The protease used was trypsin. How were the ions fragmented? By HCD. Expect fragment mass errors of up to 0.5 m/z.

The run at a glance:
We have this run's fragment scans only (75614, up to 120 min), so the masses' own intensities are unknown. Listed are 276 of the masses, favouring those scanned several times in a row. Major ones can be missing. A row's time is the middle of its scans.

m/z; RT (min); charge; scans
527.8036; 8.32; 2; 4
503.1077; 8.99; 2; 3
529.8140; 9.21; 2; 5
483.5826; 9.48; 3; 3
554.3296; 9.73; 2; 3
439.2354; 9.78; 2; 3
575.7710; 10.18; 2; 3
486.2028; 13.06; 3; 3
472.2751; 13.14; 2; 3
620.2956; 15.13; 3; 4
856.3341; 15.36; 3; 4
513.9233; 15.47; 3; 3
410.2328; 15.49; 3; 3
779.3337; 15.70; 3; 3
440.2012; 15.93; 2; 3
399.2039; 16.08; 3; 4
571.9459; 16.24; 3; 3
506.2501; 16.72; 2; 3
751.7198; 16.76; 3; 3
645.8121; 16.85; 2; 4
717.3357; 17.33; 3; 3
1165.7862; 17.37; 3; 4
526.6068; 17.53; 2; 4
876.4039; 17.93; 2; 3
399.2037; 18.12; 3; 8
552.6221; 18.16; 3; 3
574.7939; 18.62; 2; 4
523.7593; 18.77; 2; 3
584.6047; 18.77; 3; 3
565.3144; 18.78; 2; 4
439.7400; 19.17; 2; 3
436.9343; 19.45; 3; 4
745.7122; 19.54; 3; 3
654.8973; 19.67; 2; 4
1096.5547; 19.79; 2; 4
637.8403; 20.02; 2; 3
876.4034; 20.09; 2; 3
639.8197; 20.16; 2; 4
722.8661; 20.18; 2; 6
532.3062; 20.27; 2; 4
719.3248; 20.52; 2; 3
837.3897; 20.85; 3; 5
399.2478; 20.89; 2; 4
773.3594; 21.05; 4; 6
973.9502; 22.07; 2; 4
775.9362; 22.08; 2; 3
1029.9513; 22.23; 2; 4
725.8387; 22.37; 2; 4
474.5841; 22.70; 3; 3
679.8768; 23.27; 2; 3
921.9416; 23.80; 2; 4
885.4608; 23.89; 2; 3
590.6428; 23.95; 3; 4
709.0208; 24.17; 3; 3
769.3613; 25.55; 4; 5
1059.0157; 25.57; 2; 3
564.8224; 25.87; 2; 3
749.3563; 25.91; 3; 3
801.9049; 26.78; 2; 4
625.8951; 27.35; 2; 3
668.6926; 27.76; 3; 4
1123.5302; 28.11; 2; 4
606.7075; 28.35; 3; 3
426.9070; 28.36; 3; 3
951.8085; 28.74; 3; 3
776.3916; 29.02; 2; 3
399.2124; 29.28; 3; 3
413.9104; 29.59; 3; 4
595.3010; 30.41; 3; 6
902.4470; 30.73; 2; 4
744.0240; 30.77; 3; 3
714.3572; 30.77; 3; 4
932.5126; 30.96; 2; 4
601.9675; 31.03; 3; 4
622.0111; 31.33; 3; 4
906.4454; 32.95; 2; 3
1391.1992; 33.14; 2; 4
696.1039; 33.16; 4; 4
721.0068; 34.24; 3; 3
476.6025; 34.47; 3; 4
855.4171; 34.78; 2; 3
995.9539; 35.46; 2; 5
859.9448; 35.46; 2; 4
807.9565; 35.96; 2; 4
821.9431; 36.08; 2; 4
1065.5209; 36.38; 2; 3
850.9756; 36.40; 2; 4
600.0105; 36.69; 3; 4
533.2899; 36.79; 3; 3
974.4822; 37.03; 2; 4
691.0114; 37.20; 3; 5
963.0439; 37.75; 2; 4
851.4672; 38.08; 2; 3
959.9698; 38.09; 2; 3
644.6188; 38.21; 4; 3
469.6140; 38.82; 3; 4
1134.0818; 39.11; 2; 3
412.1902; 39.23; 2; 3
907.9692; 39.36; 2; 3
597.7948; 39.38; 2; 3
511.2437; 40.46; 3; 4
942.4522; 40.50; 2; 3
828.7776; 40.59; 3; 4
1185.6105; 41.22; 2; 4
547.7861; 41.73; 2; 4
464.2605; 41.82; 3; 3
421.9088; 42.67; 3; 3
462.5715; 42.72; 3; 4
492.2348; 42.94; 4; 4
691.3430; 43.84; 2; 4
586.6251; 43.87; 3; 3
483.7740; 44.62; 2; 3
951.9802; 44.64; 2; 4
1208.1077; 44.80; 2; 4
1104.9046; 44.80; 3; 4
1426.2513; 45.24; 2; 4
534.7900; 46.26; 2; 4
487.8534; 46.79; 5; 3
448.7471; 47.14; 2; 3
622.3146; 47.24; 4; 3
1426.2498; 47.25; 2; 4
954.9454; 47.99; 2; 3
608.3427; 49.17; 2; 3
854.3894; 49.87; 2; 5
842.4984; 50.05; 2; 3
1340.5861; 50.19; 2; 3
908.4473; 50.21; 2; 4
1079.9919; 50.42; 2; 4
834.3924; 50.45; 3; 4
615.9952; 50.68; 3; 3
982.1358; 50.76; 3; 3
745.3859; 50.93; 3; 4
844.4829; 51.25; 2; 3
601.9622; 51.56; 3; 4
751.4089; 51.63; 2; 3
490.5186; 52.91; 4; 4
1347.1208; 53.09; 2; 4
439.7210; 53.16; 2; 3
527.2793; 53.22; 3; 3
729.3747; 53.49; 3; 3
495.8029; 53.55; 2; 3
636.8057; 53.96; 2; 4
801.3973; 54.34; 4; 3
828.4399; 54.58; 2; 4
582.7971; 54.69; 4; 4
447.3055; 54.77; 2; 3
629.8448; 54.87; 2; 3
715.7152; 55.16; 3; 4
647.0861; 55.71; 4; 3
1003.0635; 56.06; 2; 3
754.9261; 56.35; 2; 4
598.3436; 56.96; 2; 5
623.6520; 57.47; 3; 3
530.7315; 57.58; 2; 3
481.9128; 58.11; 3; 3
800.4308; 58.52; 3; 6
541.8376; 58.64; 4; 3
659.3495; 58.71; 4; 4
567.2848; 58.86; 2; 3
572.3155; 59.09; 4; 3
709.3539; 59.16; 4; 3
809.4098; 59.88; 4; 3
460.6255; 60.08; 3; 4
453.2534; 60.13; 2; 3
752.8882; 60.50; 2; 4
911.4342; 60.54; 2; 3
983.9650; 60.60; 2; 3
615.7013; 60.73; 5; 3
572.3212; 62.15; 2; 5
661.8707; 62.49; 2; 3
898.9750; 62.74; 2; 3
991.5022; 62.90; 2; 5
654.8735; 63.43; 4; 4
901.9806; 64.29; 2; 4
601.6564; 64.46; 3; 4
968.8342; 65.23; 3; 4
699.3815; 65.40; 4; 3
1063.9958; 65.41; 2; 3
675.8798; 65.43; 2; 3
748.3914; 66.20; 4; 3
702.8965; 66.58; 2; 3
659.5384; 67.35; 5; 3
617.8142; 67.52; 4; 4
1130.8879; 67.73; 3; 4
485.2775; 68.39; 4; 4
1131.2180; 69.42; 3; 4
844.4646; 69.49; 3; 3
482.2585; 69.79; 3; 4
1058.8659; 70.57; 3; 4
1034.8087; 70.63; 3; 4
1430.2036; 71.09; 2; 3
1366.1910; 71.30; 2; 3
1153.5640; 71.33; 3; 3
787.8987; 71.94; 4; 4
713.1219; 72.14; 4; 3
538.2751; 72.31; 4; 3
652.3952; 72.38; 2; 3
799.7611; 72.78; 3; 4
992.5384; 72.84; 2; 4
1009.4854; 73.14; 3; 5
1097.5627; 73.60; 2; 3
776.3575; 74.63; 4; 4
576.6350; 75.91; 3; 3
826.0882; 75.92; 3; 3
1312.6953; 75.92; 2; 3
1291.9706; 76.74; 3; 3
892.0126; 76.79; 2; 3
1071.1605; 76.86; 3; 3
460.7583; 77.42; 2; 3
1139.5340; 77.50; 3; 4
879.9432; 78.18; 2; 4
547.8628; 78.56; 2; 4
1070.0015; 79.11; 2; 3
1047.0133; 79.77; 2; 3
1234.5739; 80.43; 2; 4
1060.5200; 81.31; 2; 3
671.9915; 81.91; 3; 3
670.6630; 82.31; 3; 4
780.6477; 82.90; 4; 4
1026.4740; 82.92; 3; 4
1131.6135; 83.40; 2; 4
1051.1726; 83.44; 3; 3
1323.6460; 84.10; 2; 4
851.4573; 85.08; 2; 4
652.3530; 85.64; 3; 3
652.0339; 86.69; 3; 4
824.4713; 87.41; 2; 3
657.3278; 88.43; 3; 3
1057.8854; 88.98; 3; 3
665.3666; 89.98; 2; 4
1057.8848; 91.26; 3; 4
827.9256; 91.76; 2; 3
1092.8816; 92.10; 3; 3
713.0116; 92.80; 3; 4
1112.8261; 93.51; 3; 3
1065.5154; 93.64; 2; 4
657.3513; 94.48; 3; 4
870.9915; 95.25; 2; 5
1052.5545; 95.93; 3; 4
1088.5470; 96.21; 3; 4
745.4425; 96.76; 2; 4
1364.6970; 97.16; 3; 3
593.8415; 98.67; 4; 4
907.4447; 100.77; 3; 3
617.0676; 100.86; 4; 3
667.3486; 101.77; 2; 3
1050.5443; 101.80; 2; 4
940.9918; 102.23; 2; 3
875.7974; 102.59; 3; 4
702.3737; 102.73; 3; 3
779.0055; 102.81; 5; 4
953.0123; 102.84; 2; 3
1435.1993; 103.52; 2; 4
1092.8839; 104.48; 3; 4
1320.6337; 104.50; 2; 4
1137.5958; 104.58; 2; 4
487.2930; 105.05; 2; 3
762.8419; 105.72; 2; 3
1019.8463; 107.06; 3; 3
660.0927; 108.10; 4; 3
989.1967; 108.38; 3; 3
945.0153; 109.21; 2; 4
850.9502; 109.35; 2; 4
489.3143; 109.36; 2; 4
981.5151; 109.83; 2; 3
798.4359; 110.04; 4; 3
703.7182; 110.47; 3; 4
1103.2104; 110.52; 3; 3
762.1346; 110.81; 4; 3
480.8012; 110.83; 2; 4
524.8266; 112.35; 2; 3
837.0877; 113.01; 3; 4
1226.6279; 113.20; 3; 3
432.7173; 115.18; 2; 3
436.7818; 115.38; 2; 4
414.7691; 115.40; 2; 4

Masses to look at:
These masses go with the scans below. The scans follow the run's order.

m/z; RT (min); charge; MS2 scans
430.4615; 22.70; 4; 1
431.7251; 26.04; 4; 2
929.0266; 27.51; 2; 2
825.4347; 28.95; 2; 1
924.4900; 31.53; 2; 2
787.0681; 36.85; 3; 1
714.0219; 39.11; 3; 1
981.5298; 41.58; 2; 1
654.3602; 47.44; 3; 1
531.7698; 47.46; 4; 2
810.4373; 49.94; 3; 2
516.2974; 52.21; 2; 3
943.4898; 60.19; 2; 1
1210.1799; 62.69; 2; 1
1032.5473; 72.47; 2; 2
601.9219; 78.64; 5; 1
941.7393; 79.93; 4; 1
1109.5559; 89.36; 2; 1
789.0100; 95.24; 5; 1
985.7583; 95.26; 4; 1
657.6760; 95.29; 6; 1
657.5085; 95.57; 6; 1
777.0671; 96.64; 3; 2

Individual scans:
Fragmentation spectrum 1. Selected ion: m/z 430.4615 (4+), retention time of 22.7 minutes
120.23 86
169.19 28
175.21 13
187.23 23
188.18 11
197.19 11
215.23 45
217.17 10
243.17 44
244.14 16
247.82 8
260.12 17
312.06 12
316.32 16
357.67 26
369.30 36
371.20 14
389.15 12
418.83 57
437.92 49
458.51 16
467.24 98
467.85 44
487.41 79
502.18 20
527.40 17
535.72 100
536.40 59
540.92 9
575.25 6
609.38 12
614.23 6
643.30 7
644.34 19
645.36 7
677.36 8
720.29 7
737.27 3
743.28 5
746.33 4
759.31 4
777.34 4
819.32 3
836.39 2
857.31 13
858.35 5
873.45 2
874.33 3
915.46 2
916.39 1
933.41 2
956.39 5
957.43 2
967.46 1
Candidates, best first: {"IESGDFPVNEYRRH": 0.99}
Interpreted peaks: 120.23 -> Imm-F; 215.23 -> a2; 243.17 -> b2; 312.06 -> y2; 316.32 -> y4 2+; 357.67 -> y8 3+; 437.92 -> y6 2+; 487.41 -> y7 2+; 502.18 -> b5; 535.72 -> y8 2+; 609.38 -> y9 2+; 614.23 -> y4-NH3; 743.28 -> y5-NH3; 746.33 -> b7; 857.31 -> y6-NH3; 858.35 -> y6-NH3 M+1; 874.33 -> y6; 956.39 -> y7-NH3; 957.43 -> y7-NH3 M+1

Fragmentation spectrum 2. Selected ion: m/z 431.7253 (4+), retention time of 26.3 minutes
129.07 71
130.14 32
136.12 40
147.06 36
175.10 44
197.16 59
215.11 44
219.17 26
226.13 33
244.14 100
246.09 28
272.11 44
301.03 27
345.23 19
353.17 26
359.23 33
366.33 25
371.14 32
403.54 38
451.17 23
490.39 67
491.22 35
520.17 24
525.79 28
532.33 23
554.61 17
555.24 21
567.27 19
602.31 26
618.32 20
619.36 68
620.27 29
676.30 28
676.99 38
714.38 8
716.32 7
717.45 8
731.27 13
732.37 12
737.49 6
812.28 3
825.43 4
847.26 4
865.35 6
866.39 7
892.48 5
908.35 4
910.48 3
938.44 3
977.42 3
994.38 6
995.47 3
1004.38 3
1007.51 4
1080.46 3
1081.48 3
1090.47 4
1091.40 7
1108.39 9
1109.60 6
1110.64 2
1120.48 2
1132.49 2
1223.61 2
Candidates, best first: none found

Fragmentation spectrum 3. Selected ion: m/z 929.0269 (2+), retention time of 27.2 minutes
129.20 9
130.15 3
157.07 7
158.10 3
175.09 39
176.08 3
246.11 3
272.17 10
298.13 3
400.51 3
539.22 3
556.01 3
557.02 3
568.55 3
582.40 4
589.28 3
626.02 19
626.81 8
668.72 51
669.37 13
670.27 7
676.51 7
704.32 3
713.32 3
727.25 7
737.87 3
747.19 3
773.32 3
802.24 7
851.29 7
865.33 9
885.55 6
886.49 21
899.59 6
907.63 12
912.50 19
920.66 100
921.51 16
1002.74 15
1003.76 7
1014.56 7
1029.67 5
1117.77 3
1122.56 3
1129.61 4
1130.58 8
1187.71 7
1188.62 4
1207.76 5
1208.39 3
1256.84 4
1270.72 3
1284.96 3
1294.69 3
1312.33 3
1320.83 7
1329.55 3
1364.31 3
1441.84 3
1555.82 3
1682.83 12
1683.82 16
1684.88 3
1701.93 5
Candidates, best first: {"RQAVTNPQNTLFAIKR": 0.90}
Interpreted peaks: 129.20 -> a1; 157.07 -> y1-H2O; 175.09 -> y1; 539.22 -> b5-NH3; 1187.71 -> y10; 1188.62 -> y10 M+1; 1441.84 -> b13; 1555.82 -> y14-NH3; 1682.83 -> b15; 1683.82 -> y15-NH3; 1684.88 -> y15-NH3 M+1

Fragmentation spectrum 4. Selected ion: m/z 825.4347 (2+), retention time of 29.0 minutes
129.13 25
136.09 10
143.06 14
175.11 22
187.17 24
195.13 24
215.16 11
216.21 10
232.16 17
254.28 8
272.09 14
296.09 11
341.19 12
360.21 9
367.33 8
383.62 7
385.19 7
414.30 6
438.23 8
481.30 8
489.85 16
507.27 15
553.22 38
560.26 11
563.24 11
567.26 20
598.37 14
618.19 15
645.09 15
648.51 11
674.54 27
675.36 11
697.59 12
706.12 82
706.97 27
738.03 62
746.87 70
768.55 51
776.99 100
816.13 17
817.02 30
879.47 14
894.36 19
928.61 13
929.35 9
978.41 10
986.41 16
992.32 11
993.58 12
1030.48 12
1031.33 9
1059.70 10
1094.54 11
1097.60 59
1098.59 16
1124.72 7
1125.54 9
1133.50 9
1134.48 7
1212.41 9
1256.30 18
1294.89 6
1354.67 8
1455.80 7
Candidates, best first: {"HGTAADPEDAVRVALK": 0.90}
Interpreted peaks: 129.13 -> y1-H2O; 195.13 -> b2; 296.09 -> b3; 367.33 -> b4; 438.23 -> b5; 553.22 -> b6; 894.36 -> b9; 1097.60 -> y10; 1098.59 -> y10 M+1; 1212.41 -> y11; 1354.67 -> y13; 1455.80 -> y14

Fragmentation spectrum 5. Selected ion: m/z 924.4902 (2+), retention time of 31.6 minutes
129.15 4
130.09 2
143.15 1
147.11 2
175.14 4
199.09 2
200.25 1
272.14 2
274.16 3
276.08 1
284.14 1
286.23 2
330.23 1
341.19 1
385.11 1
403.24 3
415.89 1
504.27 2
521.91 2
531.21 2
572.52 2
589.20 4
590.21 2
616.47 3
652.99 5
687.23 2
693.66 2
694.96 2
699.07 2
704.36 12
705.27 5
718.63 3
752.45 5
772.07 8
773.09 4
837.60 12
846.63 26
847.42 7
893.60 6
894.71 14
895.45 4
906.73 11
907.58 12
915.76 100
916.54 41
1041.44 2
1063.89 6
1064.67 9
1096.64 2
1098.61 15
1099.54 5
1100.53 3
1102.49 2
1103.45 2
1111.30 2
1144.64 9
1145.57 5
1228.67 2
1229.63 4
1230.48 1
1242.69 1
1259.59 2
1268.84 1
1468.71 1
Candidates, best first: {"RFGVEDGSVAGLRTEVR": 0.99}
Interpreted peaks: 129.15 -> a1; 175.14 -> y1; 274.16 -> y2; 403.24 -> y3; 504.27 -> y4; 589.20 -> b5; 590.21 -> b5 M+1; 704.36 -> b6; 705.27 -> b6 M+1; 837.60 -> b16 2+ or y16-H2O 2+; 846.63 -> y16 2+; 915.76 -> precursor-H2O 2+; 1144.64 -> y11; 1145.57 -> y11 M+1

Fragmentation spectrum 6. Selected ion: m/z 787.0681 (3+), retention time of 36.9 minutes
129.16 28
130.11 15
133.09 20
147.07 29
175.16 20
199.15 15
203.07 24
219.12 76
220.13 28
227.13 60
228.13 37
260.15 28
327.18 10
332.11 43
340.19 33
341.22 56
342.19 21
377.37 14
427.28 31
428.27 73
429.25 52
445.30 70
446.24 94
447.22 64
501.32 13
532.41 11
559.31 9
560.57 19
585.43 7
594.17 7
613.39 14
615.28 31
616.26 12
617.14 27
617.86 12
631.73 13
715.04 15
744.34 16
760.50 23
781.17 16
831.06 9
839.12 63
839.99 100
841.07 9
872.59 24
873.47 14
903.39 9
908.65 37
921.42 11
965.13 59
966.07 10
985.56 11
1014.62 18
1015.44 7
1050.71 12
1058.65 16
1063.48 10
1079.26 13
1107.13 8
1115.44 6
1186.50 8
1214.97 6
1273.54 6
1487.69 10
Candidates, best first: {"SDEVLSDRVNASTLKEPEEIK": 0.99}
Interpreted peaks: 129.16 -> y1-H2O; 147.07 -> y1; 203.07 -> b2; 260.15 -> y2; 332.11 -> b3; 501.32 -> b9 2+ or y4-NH3; 594.17 -> b11 2+; 615.28 -> y5; 616.26 -> y5 M+1; 744.34 -> y6; 781.17 -> precursor-H2O 3+; 872.59 -> y7; 873.47 -> y7 M+1; 908.65 -> y16 2+; 921.42 -> b17 2+; 965.13 -> y17 2+; 985.56 -> y8; 1014.62 -> y18 2+; 1050.71 -> b19 2+; 1079.26 -> y19 2+; 1107.13 -> b20 2+; 1115.44 -> b10; 1186.50 -> b11; 1273.54 -> b12; 1487.69 -> b14

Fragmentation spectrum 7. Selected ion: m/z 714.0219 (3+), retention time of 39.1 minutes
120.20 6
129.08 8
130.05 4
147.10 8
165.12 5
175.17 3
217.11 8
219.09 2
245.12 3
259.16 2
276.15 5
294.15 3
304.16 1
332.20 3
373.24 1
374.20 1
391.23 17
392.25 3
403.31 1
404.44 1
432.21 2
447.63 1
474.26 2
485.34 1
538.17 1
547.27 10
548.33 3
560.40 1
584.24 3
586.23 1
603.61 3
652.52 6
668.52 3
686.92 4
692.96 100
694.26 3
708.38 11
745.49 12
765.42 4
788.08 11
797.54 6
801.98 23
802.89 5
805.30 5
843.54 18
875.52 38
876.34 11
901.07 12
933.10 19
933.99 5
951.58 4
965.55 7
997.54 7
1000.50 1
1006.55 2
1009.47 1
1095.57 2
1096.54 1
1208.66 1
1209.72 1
Candidates, best first: {"RFQDEEVQRDVSIM[Oxidation]PFK": 0.99}
Interpreted peaks: 120.20 -> Imm-F; 147.10 -> y1; 294.15 -> y2; 391.23 -> y3; 392.25 -> y3 M+1; 547.27 -> b4; 548.33 -> b4 M+1; 652.52 -> b10 2+; 668.52 -> y11 2+; 692.96 -> b11-H2O 2+; 708.38 -> precursor-H2O 3+; 745.49 -> b12 2+; 797.54 -> y13 2+; 801.98 -> b13 2+; 805.30 -> b6; 875.52 -> b14 2+; 997.54 -> b16 2+

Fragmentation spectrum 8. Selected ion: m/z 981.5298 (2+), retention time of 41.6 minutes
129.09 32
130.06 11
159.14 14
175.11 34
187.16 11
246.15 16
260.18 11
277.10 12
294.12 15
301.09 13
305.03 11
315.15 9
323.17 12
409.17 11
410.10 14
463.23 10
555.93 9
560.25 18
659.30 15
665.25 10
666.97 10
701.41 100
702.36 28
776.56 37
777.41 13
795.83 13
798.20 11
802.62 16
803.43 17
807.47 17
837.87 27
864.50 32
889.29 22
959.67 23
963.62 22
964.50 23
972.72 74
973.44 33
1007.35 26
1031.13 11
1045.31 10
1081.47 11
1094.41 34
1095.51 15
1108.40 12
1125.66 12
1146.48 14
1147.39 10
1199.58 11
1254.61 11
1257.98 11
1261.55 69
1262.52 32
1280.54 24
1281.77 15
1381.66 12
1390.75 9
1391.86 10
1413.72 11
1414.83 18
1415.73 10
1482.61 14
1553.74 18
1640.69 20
Candidates, best first: {"HRDLLGATNPAN[Deamidated]ALAGTLR": 0.98}
Interpreted peaks: 175.11 -> y1; 277.10 -> b2-NH3; 294.12 -> b2; 409.17 -> b3; 666.97 -> b13 2+; 701.41 -> y7; 702.36 -> y7 M+1; 837.87 -> b17 2+; 864.50 -> b8; 972.72 -> precursor-H2O 2+; 973.44 -> precursor-NH3 2+; 1146.48 -> b11; 1147.39 -> b11 M+1; 1199.58 -> y12; 1261.55 -> b12; 1262.52 -> b12 M+1; 1553.74 -> y16

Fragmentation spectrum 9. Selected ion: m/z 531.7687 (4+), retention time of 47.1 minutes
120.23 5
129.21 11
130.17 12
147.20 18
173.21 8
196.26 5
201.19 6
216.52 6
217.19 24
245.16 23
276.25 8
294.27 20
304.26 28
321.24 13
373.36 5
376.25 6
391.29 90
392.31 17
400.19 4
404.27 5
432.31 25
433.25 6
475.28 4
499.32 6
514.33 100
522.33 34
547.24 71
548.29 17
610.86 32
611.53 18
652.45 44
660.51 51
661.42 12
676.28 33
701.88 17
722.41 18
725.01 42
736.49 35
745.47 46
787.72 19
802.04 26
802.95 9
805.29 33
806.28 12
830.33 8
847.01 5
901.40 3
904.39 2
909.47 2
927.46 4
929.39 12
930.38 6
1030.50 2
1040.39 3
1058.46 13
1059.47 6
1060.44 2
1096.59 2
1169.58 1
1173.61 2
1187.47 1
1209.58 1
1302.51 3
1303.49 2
Compared with scan 7, the neutral mass is about 16.00 Da lighter. The peaks in common include scan 7's b6, b10 2+, b12 2+, b13 2+, y1, y2 and y3. Shifted by that mass, divided by the ion's charge: scan 7's y11 2+ to 660.51.
Candidates, best first: {"RFQDEEVQRDVSIMPFK": 0.99}
Interpreted peaks: 120.23 -> Imm-F; 129.21 -> a1; 130.17 -> y1-NH3; 147.20 -> y1; 196.26 -> y3 2+; 276.25 -> a2 or y2-H2O; 294.27 -> y2; 304.26 -> b2; 373.36 -> y3-H2O; 391.29 -> y3; 392.31 -> y3 M+1; 404.27 -> a3; 432.31 -> b3; 433.25 -> b3 M+1; 522.33 -> y4; 547.24 -> b4 or y9 2+; 610.86 -> y10 2+; 652.45 -> b10 2+; 660.51 -> y11 2+; 676.28 -> b5; 701.88 -> b11 2+; 722.41 -> y6; 725.01 -> y12 2+; 736.49 -> b12-H2O 2+; 745.47 -> b12 2+; 802.04 -> b13 2+; 805.29 -> b6; 806.28 -> b6 M+1; 847.01 -> y14 2+; 904.39 -> b7

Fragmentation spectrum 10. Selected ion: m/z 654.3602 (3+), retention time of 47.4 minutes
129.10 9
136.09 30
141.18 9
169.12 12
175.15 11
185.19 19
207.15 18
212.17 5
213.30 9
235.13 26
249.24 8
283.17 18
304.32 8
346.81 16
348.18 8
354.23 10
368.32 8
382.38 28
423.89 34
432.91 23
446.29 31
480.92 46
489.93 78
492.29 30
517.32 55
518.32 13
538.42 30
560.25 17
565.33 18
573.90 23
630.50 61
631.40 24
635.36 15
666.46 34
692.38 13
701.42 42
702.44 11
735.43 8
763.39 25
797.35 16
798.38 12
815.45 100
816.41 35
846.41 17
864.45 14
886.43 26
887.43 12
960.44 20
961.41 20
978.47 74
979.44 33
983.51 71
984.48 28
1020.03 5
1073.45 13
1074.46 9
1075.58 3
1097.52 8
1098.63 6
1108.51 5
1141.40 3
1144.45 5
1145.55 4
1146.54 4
Relative to scan 8, the neutral mass is about 0.99 Da lighter. Recurring here: scan 8's b8, b11, y1 and y7.
Candidates, best first: {"HRDLLGATNPANALAGTLR": 0.99}
Interpreted peaks: 175.15 -> y1; 346.81 -> b6 2+; 382.38 -> b7 2+; 432.91 -> b8 2+; 446.29 -> y4; 480.92 -> b9-H2O 2+; 489.93 -> b9 2+; 492.29 -> y10 2+; 517.32 -> y5; 518.32 -> y5 M+1; 538.42 -> b10 2+; 573.90 -> b11 2+; 630.50 -> y6; 631.40 -> y6 M+1; 635.36 -> b5 or y13 2+; 666.46 -> b13 2+; 692.38 -> b6; 701.42 -> y7; 702.44 -> y7 M+1; 735.43 -> a7; 763.39 -> b7; 797.35 -> y8-H2O; 815.45 -> y8; 816.41 -> y8 M+1; 846.41 -> b8-H2O; 864.45 -> b8; 886.43 -> y9; 887.43 -> y9 M+1; 960.44 -> b9-H2O; 978.47 -> b9; 979.44 -> b9 M+1; 983.51 -> y10; 984.48 -> y10 M+1; 1075.58 -> b10; 1097.52 -> y11; 1098.63 -> y11 M+1; 1146.54 -> b11

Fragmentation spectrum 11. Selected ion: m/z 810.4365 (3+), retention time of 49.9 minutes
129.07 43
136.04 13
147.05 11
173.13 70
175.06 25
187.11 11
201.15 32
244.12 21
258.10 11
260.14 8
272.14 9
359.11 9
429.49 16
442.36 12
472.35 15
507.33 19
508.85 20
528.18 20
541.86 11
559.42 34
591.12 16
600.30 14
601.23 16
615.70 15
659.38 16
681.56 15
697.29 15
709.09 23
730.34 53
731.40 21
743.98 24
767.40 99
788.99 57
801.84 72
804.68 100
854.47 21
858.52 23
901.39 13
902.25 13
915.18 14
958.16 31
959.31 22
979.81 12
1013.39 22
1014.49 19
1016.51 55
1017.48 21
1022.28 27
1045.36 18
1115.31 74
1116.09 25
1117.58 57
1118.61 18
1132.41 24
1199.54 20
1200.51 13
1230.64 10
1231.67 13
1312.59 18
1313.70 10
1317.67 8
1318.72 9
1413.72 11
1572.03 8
Candidates, best first: {"SLGEQLNRDVSLTGTKEELALR": 0.99}
Interpreted peaks: 173.13 -> a2; 175.06 -> y1; 201.15 -> b2; 258.10 -> b3; 359.11 -> y3 or a4; 472.35 -> y4; 507.33 -> b9 2+; 508.85 -> y9 2+; 559.42 -> y10 2+; 600.30 -> b11 2+ or a6; 601.23 -> y5; 615.70 -> y11 2+; 659.38 -> y12 2+; 709.09 -> y13 2+; 730.34 -> y6; 731.40 -> y6 M+1; 743.98 -> y20 3+; 804.68 -> precursor-H2O 3+; 858.52 -> y7; 901.39 -> y16 2+; 915.18 -> b17 2+; 958.16 -> y17 2+; 979.81 -> b18 2+; 1013.39 -> b9; 1016.51 -> y9; 1017.48 -> y9 M+1; 1022.28 -> y18 2+; 1115.31 -> y20 2+; 1117.58 -> y10; 1118.61 -> y10 M+1; 1199.54 -> b11; 1200.51 -> b11 M+1; 1230.64 -> y11; 1312.59 -> b12; 1313.70 -> b12 M+1; 1317.67 -> y12; 1413.72 -> b13

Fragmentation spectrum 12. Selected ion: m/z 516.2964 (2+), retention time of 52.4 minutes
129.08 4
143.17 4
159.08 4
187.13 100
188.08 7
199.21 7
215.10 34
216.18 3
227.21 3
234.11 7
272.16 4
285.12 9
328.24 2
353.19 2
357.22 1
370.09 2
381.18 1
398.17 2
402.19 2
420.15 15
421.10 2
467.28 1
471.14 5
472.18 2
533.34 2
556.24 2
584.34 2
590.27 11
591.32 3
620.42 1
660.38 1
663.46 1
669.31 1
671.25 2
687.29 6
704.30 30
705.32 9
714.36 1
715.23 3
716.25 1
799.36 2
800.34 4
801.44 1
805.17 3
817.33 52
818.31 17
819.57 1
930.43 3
Candidates, best first: {"TLINGLWSK": 0.99}
Interpreted peaks: 129.08 -> y1-H2O; 159.08 -> Imm-W; 187.13 -> a2; 215.10 -> b2; 234.11 -> y2; 420.15 -> y3; 421.10 -> y3 M+1; 471.14 -> a5; 584.34 -> a6; 590.27 -> y5; 591.32 -> y5 M+1; 687.29 -> y6-NH3; 704.30 -> y6; 705.32 -> y6 M+1; 800.34 -> y7-NH3; 801.44 -> y7-NH3 M+1; 817.33 -> y7; 818.31 -> y7 M+1; 930.43 -> y8

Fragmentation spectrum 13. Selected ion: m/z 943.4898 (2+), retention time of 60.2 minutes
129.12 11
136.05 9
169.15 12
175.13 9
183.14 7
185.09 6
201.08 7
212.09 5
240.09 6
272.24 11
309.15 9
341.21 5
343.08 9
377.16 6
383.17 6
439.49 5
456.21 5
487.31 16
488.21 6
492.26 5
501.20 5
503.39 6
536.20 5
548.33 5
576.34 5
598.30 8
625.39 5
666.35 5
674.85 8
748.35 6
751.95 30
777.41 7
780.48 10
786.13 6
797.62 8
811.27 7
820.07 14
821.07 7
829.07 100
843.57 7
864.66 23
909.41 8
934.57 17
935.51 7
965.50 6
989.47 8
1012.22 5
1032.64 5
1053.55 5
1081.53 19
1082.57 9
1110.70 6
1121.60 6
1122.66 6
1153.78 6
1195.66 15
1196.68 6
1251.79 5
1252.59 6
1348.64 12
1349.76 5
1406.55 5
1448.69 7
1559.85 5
Candidates, best first: {"SAAPGPGPGLGDENPLLAPR": 0.99}
Interpreted peaks: 175.13 -> y1; 212.09 -> b3-H2O; 272.24 -> y2; 309.15 -> b4-H2O; 343.08 -> y3; 456.21 -> y4; 666.35 -> y6; 674.85 -> y13 2+; 751.95 -> y15 2+; 777.41 -> a10; 780.48 -> y7; 820.07 -> y17-H2O 2+; 829.07 -> y17 2+; 864.66 -> y18 2+; 909.41 -> y8; 934.57 -> precursor-H2O 2+; 1081.53 -> y10; 1082.57 -> y10 M+1; 1251.79 -> y12; 1348.64 -> y13; 1349.76 -> y13 M+1; 1559.85 -> y16

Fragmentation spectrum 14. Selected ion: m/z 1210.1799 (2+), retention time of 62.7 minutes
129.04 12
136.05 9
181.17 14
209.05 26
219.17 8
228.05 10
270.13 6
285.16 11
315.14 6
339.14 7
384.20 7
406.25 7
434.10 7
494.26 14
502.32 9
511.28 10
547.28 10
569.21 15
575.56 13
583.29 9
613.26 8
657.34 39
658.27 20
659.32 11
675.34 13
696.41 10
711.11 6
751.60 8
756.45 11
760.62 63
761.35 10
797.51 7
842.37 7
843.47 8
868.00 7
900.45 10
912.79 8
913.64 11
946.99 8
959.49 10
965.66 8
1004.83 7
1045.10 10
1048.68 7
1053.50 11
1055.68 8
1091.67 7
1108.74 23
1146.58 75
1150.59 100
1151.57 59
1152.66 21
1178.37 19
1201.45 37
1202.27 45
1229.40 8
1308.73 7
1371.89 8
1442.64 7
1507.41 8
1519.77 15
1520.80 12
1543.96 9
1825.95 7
Candidates, best first: {"AFLPGSLVDVRPVRDTLHLEGK": 0.90}
Interpreted peaks: 129.04 -> y1-H2O; 219.17 -> b2; 583.29 -> y5; 696.41 -> y6; 711.11 -> y12 2+; 751.60 -> y13-H2O 2+; 760.62 -> y13 2+; 797.51 -> y7; 900.45 -> b9; 1108.74 -> b20 2+; 1150.59 -> y10-NH3; 1151.57 -> y10-NH3 M+1; 1201.45 -> precursor-H2O 2+; 1519.77 -> y13; 1520.80 -> y13 M+1

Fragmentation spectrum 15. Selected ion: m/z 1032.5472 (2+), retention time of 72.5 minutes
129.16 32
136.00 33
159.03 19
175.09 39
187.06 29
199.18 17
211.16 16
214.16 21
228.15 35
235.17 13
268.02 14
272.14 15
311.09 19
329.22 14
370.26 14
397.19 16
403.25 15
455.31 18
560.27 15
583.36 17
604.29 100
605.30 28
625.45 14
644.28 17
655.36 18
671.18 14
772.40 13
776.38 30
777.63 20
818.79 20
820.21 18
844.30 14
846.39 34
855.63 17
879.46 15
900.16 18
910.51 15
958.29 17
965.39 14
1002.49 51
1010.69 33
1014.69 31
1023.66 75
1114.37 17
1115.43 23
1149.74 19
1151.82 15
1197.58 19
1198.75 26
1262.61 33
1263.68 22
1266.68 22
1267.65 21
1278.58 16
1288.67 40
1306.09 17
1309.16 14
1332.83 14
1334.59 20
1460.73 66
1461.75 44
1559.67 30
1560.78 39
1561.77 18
Candidates, best first: {"GRALGVTFFLPEGDAISASR": 0.90}
Interpreted peaks: 175.09 -> y1; 214.16 -> b2; 268.02 -> b3-NH3; 370.26 -> a4; 403.25 -> y4-NH3; 455.31 -> b5; 604.29 -> y6; 605.30 -> y6 M+1; 655.36 -> b7; 776.38 -> y8; 1002.49 -> y10; 1023.66 -> precursor-H2O 2+; 1115.43 -> y11; 1262.61 -> y12; 1263.68 -> y12 M+1; 1288.67 -> b12; 1460.73 -> b14; 1461.75 -> b14 M+1

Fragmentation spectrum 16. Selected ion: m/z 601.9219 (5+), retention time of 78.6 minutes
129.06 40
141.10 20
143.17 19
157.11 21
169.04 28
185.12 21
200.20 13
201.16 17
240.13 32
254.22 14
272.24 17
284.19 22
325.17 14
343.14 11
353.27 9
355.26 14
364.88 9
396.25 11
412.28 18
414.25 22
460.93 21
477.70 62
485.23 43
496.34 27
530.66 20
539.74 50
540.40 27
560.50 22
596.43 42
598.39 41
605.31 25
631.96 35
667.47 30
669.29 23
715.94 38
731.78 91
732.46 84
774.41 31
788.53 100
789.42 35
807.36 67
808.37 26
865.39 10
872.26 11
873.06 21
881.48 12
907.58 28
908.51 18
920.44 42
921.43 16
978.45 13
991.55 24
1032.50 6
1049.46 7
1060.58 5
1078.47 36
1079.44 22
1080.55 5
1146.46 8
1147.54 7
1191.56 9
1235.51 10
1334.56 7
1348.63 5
Candidates, best first: unknown

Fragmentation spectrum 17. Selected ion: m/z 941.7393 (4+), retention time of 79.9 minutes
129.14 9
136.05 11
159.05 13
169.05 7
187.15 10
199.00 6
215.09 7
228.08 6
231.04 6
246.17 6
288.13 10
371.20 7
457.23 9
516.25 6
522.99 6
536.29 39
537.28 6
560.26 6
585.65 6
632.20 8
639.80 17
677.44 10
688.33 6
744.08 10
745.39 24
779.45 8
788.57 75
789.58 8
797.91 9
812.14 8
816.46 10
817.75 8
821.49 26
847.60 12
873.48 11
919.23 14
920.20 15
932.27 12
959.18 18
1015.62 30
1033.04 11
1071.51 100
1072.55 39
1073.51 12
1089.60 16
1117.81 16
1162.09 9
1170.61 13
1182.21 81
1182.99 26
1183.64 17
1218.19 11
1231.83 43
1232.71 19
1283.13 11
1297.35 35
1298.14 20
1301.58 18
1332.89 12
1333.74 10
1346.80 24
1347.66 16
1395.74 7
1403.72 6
Candidates, best first: unassigned

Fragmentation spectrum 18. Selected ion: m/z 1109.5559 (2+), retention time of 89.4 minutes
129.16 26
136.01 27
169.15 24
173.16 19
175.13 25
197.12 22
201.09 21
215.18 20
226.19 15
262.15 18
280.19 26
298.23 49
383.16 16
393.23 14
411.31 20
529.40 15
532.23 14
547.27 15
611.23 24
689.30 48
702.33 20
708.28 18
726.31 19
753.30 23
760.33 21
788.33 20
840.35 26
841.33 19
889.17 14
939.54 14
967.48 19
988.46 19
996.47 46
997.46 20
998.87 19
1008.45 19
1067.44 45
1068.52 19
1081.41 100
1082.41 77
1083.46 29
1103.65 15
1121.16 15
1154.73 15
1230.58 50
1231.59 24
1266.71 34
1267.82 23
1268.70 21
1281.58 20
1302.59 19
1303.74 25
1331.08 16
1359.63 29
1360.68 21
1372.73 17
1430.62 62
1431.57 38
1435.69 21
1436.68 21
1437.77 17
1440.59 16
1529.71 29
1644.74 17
Candidates, best first: {"PVTLYDVAEYAGVSYQTVSR": 0.99}
Interpreted peaks: 136.01 -> Imm-Y; 169.15 -> a2; 175.13 -> y1; 197.12 -> b2; 262.15 -> y2; 280.19 -> b3-H2O; 298.23 -> b3; 383.16 -> a4; 393.23 -> b4-H2O; 411.31 -> b4; 689.30 -> b6; 753.30 -> y6; 760.33 -> a7; 788.33 -> b7; 840.35 -> y7; 939.54 -> y8; 988.46 -> b9; 996.47 -> y9; 997.46 -> y9 M+1; 1067.44 -> y10; 1068.52 -> y10 M+1; 1230.58 -> y11; 1231.59 -> y11 M+1; 1359.63 -> y12; 1430.62 -> y13; 1431.57 -> y13 M+1; 1529.71 -> y14; 1644.74 -> y15

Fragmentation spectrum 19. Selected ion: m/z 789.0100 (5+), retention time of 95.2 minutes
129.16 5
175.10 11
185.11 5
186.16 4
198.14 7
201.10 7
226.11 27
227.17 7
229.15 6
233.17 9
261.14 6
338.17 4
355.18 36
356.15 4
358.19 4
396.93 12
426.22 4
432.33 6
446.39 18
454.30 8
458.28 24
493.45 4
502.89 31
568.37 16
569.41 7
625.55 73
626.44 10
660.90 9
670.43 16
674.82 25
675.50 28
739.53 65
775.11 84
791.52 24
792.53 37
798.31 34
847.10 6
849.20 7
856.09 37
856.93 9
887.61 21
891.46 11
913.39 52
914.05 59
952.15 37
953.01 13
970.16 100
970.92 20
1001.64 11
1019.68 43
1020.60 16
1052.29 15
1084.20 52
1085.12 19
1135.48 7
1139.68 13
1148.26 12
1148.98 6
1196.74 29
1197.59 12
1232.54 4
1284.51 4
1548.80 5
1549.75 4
Candidates, best first: {"LHK[Carbamyl]AHYVLMNVEAPQEVIDELETTFRFNDAVIR": 0.85}
Interpreted peaks: 175.10 -> y1; 233.17 -> b2-H2O; 458.28 -> y4; 493.45 -> b4; 670.43 -> y11 2+ or y6-NH3; 675.50 -> b11 2+; 791.52 -> y13 2+; 798.31 -> y20 3+; 856.09 -> y14 2+; 913.39 -> y15 2+; 952.15 -> b16 2+; 970.16 -> y16 2+; 1019.68 -> y17 2+; 1084.20 -> y18 2+; 1148.26 -> y19 2+; 1196.74 -> y20 2+

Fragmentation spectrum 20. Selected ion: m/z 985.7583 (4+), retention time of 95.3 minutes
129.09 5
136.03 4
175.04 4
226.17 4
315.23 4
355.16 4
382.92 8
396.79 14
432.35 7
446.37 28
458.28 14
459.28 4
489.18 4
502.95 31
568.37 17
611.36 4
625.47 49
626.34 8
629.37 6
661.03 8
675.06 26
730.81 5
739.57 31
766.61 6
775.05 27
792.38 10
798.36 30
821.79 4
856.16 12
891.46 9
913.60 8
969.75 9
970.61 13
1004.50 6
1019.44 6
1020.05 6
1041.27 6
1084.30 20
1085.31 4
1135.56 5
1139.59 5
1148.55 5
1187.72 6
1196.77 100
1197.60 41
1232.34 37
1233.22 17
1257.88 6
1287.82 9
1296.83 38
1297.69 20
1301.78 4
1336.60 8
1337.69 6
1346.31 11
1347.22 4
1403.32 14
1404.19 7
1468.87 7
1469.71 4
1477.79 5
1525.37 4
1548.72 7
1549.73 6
Relative to scan 19, the neutral mass is about 1.01 Da lighter. The peaks in common include scan 19's y4, y14 2+, y15 2+, y16 2+, y17 2+, y18 2+, y20 2+ and y20 3+.
Candidates, best first: {"LHK[Acetyl]AHYVLMNVEAPQEVIDELETTFRFNDAVIR": 0.75, "[Acetyl]-LHKAHYVLMNVEAPQEVIDELETTFRFNDAVIR": 0.05}
Interpreted peaks (best match): 136.03 -> Imm-Y; 175.04 -> y1; 315.23 -> b5 2+; 396.79 -> b6 2+; 446.37 -> b7 2+; 458.28 -> y4; 459.28 -> y4 M+1; 502.95 -> b8 2+; 568.37 -> b9 2+; 611.36 -> b5-H2O; 625.47 -> b10 2+; 629.37 -> b5; 675.06 -> b11 2+; 739.57 -> b12 2+; 775.05 -> b13 2+; 792.38 -> b6; 798.36 -> y20 3+; 821.79 -> y21 3+; 856.16 -> y14 2+; 891.46 -> b7; 913.60 -> y15 2+; 969.75 -> y16 2+; 1004.50 -> b8; 1019.44 -> y17 2+; 1084.30 -> y18 2+; 1135.56 -> b9; 1187.72 -> y20-H2O 2+; 1196.77 -> y20 2+; 1232.34 -> y21 2+; 1287.82 -> y22-H2O 2+; 1296.83 -> y22 2+; 1346.31 -> y23 2+; 1403.32 -> y24 2+; 1477.79 -> b12; 1525.37 -> y26 2+; 1548.72 -> b13; 1549.73 -> b13 M+1

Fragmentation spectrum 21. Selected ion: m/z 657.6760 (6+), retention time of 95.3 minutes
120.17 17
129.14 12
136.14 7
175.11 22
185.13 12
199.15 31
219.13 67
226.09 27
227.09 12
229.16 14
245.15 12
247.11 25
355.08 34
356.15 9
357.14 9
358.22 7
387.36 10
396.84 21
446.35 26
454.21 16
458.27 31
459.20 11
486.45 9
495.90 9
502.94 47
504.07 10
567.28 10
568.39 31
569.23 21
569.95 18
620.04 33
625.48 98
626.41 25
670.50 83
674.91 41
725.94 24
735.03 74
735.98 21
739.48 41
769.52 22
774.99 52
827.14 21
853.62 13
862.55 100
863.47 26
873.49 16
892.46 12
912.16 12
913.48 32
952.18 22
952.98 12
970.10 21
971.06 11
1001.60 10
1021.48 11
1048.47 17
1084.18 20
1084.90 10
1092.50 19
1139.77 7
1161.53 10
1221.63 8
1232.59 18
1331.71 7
Same neutral mass as scan 19, at another charge and at about the same time. The peaks in common include that scan's y1, y4, y15 2+, y16 2+ and y18 2+.
Candidates, best first: {"LHK[Carbamyl]AHYVLMNVEAPQEVIDELETTFRFNDAVIR": 0.75, "[Carbamyl]-LHKAHYVLMNVEAPQEVIDELETTFRFNDAVIR": 0.10}
Interpreted peaks (best match): 120.17 -> Imm-F; 136.14 -> Imm-Y; 175.11 -> y1; 247.11 -> b4 2+; 387.36 -> y3; 458.27 -> y4; 459.20 -> y4 M+1; 495.90 -> y8 2+; 620.04 -> y10 2+; 670.50 -> y11 2+; 735.03 -> y12 2+; 892.46 -> b7; 913.48 -> y15 2+; 970.10 -> y16 2+; 1084.18 -> y18 2+; 1221.63 -> y10-NH3; 1232.59 -> b10-H2O or y21 2+; 1331.71 -> b11-H2O

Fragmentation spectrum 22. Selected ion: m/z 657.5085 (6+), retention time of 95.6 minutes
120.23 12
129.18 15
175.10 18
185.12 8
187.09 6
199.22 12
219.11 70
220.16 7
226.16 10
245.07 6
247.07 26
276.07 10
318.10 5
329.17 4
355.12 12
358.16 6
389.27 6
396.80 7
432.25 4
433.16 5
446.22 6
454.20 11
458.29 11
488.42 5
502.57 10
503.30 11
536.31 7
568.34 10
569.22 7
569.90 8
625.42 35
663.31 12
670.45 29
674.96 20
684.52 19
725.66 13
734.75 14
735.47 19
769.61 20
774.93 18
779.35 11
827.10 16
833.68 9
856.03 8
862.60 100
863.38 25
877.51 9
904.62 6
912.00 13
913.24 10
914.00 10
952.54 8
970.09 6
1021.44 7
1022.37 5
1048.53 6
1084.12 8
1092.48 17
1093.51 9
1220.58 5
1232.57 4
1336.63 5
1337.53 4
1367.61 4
Against scan 19, the neutral mass is about 1.01 Da lighter. Recurring here: that scan's y1, y4, y14 2+, y16 2+ and y18 2+.
Candidates, best first: {"LHK[Acetyl]AHYVLMNVEAPQEVIDELETTFRFNDAVIR": 0.75, "[Acetyl]-LHKAHYVLMNVEAPQEVIDELETTFRFNDAVIR": 0.05}
Interpreted peaks (best match): 120.23 -> Imm-F; 175.10 -> y1; 247.07 -> b4 2+; 396.80 -> b6 2+; 446.22 -> b7 2+; 458.29 -> y4; 568.34 -> b9 2+; 625.42 -> b10 2+; 670.45 -> y11 2+ or y6-NH3; 674.96 -> b11 2+; 774.93 -> b13 2+; 856.03 -> y14 2+; 970.09 -> y16 2+; 1084.12 -> y18 2+; 1220.58 -> y10-H2O

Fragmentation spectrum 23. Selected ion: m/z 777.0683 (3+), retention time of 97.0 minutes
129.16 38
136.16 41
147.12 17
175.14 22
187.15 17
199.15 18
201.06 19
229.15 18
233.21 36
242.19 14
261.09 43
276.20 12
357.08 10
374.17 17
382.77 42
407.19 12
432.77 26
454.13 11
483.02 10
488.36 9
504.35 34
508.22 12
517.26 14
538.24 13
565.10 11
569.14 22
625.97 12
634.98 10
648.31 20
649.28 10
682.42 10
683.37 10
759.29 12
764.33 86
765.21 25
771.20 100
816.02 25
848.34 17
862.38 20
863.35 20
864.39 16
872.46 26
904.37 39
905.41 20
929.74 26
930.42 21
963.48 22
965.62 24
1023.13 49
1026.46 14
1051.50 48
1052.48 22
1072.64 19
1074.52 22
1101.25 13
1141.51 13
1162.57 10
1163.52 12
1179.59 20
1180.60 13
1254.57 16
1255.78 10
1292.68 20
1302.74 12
Candidates, best first: {"KDEVYLNLVLDYVPETVYR via the M+1 peak": 0.75}
Interpreted peaks: 136.16 -> Imm-Y; 175.14 -> y1; 187.15 -> b3 2+; 382.77 -> y6 2+; 454.13 -> b4-H2O; 488.36 -> b8 2+; 538.24 -> y4; 764.33 -> y6; 765.21 -> y6 M+1; 862.38 -> b7; 863.35 -> y7; 1026.46 -> y8; 1074.52 -> b9; 1141.51 -> y9; 1254.57 -> y10; 1302.74 -> b11

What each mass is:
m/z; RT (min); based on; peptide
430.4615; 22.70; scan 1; IESGDFPVNEYRRH
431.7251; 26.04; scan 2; unknown
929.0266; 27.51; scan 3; RQAVTNPQNTLFAIKR
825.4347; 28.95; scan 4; HGTAADPEDAVRVALK
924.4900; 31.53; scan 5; RFGVEDGSVAGLRTEVR
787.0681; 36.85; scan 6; SDEVLSDRVNASTLKEPEEIK
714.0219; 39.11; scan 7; RFQDEEVQRDVSIM[Oxidation]PFK
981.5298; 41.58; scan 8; HRDLLGATNPAN[Deamidated]ALAGTLR
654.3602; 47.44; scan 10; HRDLLGATNPANALAGTLR
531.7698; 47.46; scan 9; RFQDEEVQRDVSIMPFK
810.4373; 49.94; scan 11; SLGEQLNRDVSLTGTKEELALR
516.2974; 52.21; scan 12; TLINGLWSK
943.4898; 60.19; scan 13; SAAPGPGPGLGDENPLLAPR
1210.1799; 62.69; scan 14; AFLPGSLVDVRPVRDTLHLEGK
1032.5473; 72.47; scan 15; GRALGVTFFLPEGDAISASR
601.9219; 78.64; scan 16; unknown
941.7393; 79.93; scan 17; unknown
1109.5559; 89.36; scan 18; PVTLYDVAEYAGVSYQTVSR
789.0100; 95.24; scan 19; LHK[Carbamyl]AHYVLMNVEAPQEVIDELETTFRFNDAVIR
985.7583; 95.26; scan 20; LHK[Acetyl]AHYVLMNVEAPQEVIDELETTFRFNDAVIR (site uncertain)
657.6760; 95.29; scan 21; LHK[Carbamyl]AHYVLMNVEAPQEVIDELETTFRFNDAVIR (uncertain)
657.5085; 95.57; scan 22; LHK[Acetyl]AHYVLMNVEAPQEVIDELETTFRFNDAVIR (uncertain)
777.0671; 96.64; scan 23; KDEVYLNLVLDYVPETVYR via the M+1 peak (uncertain)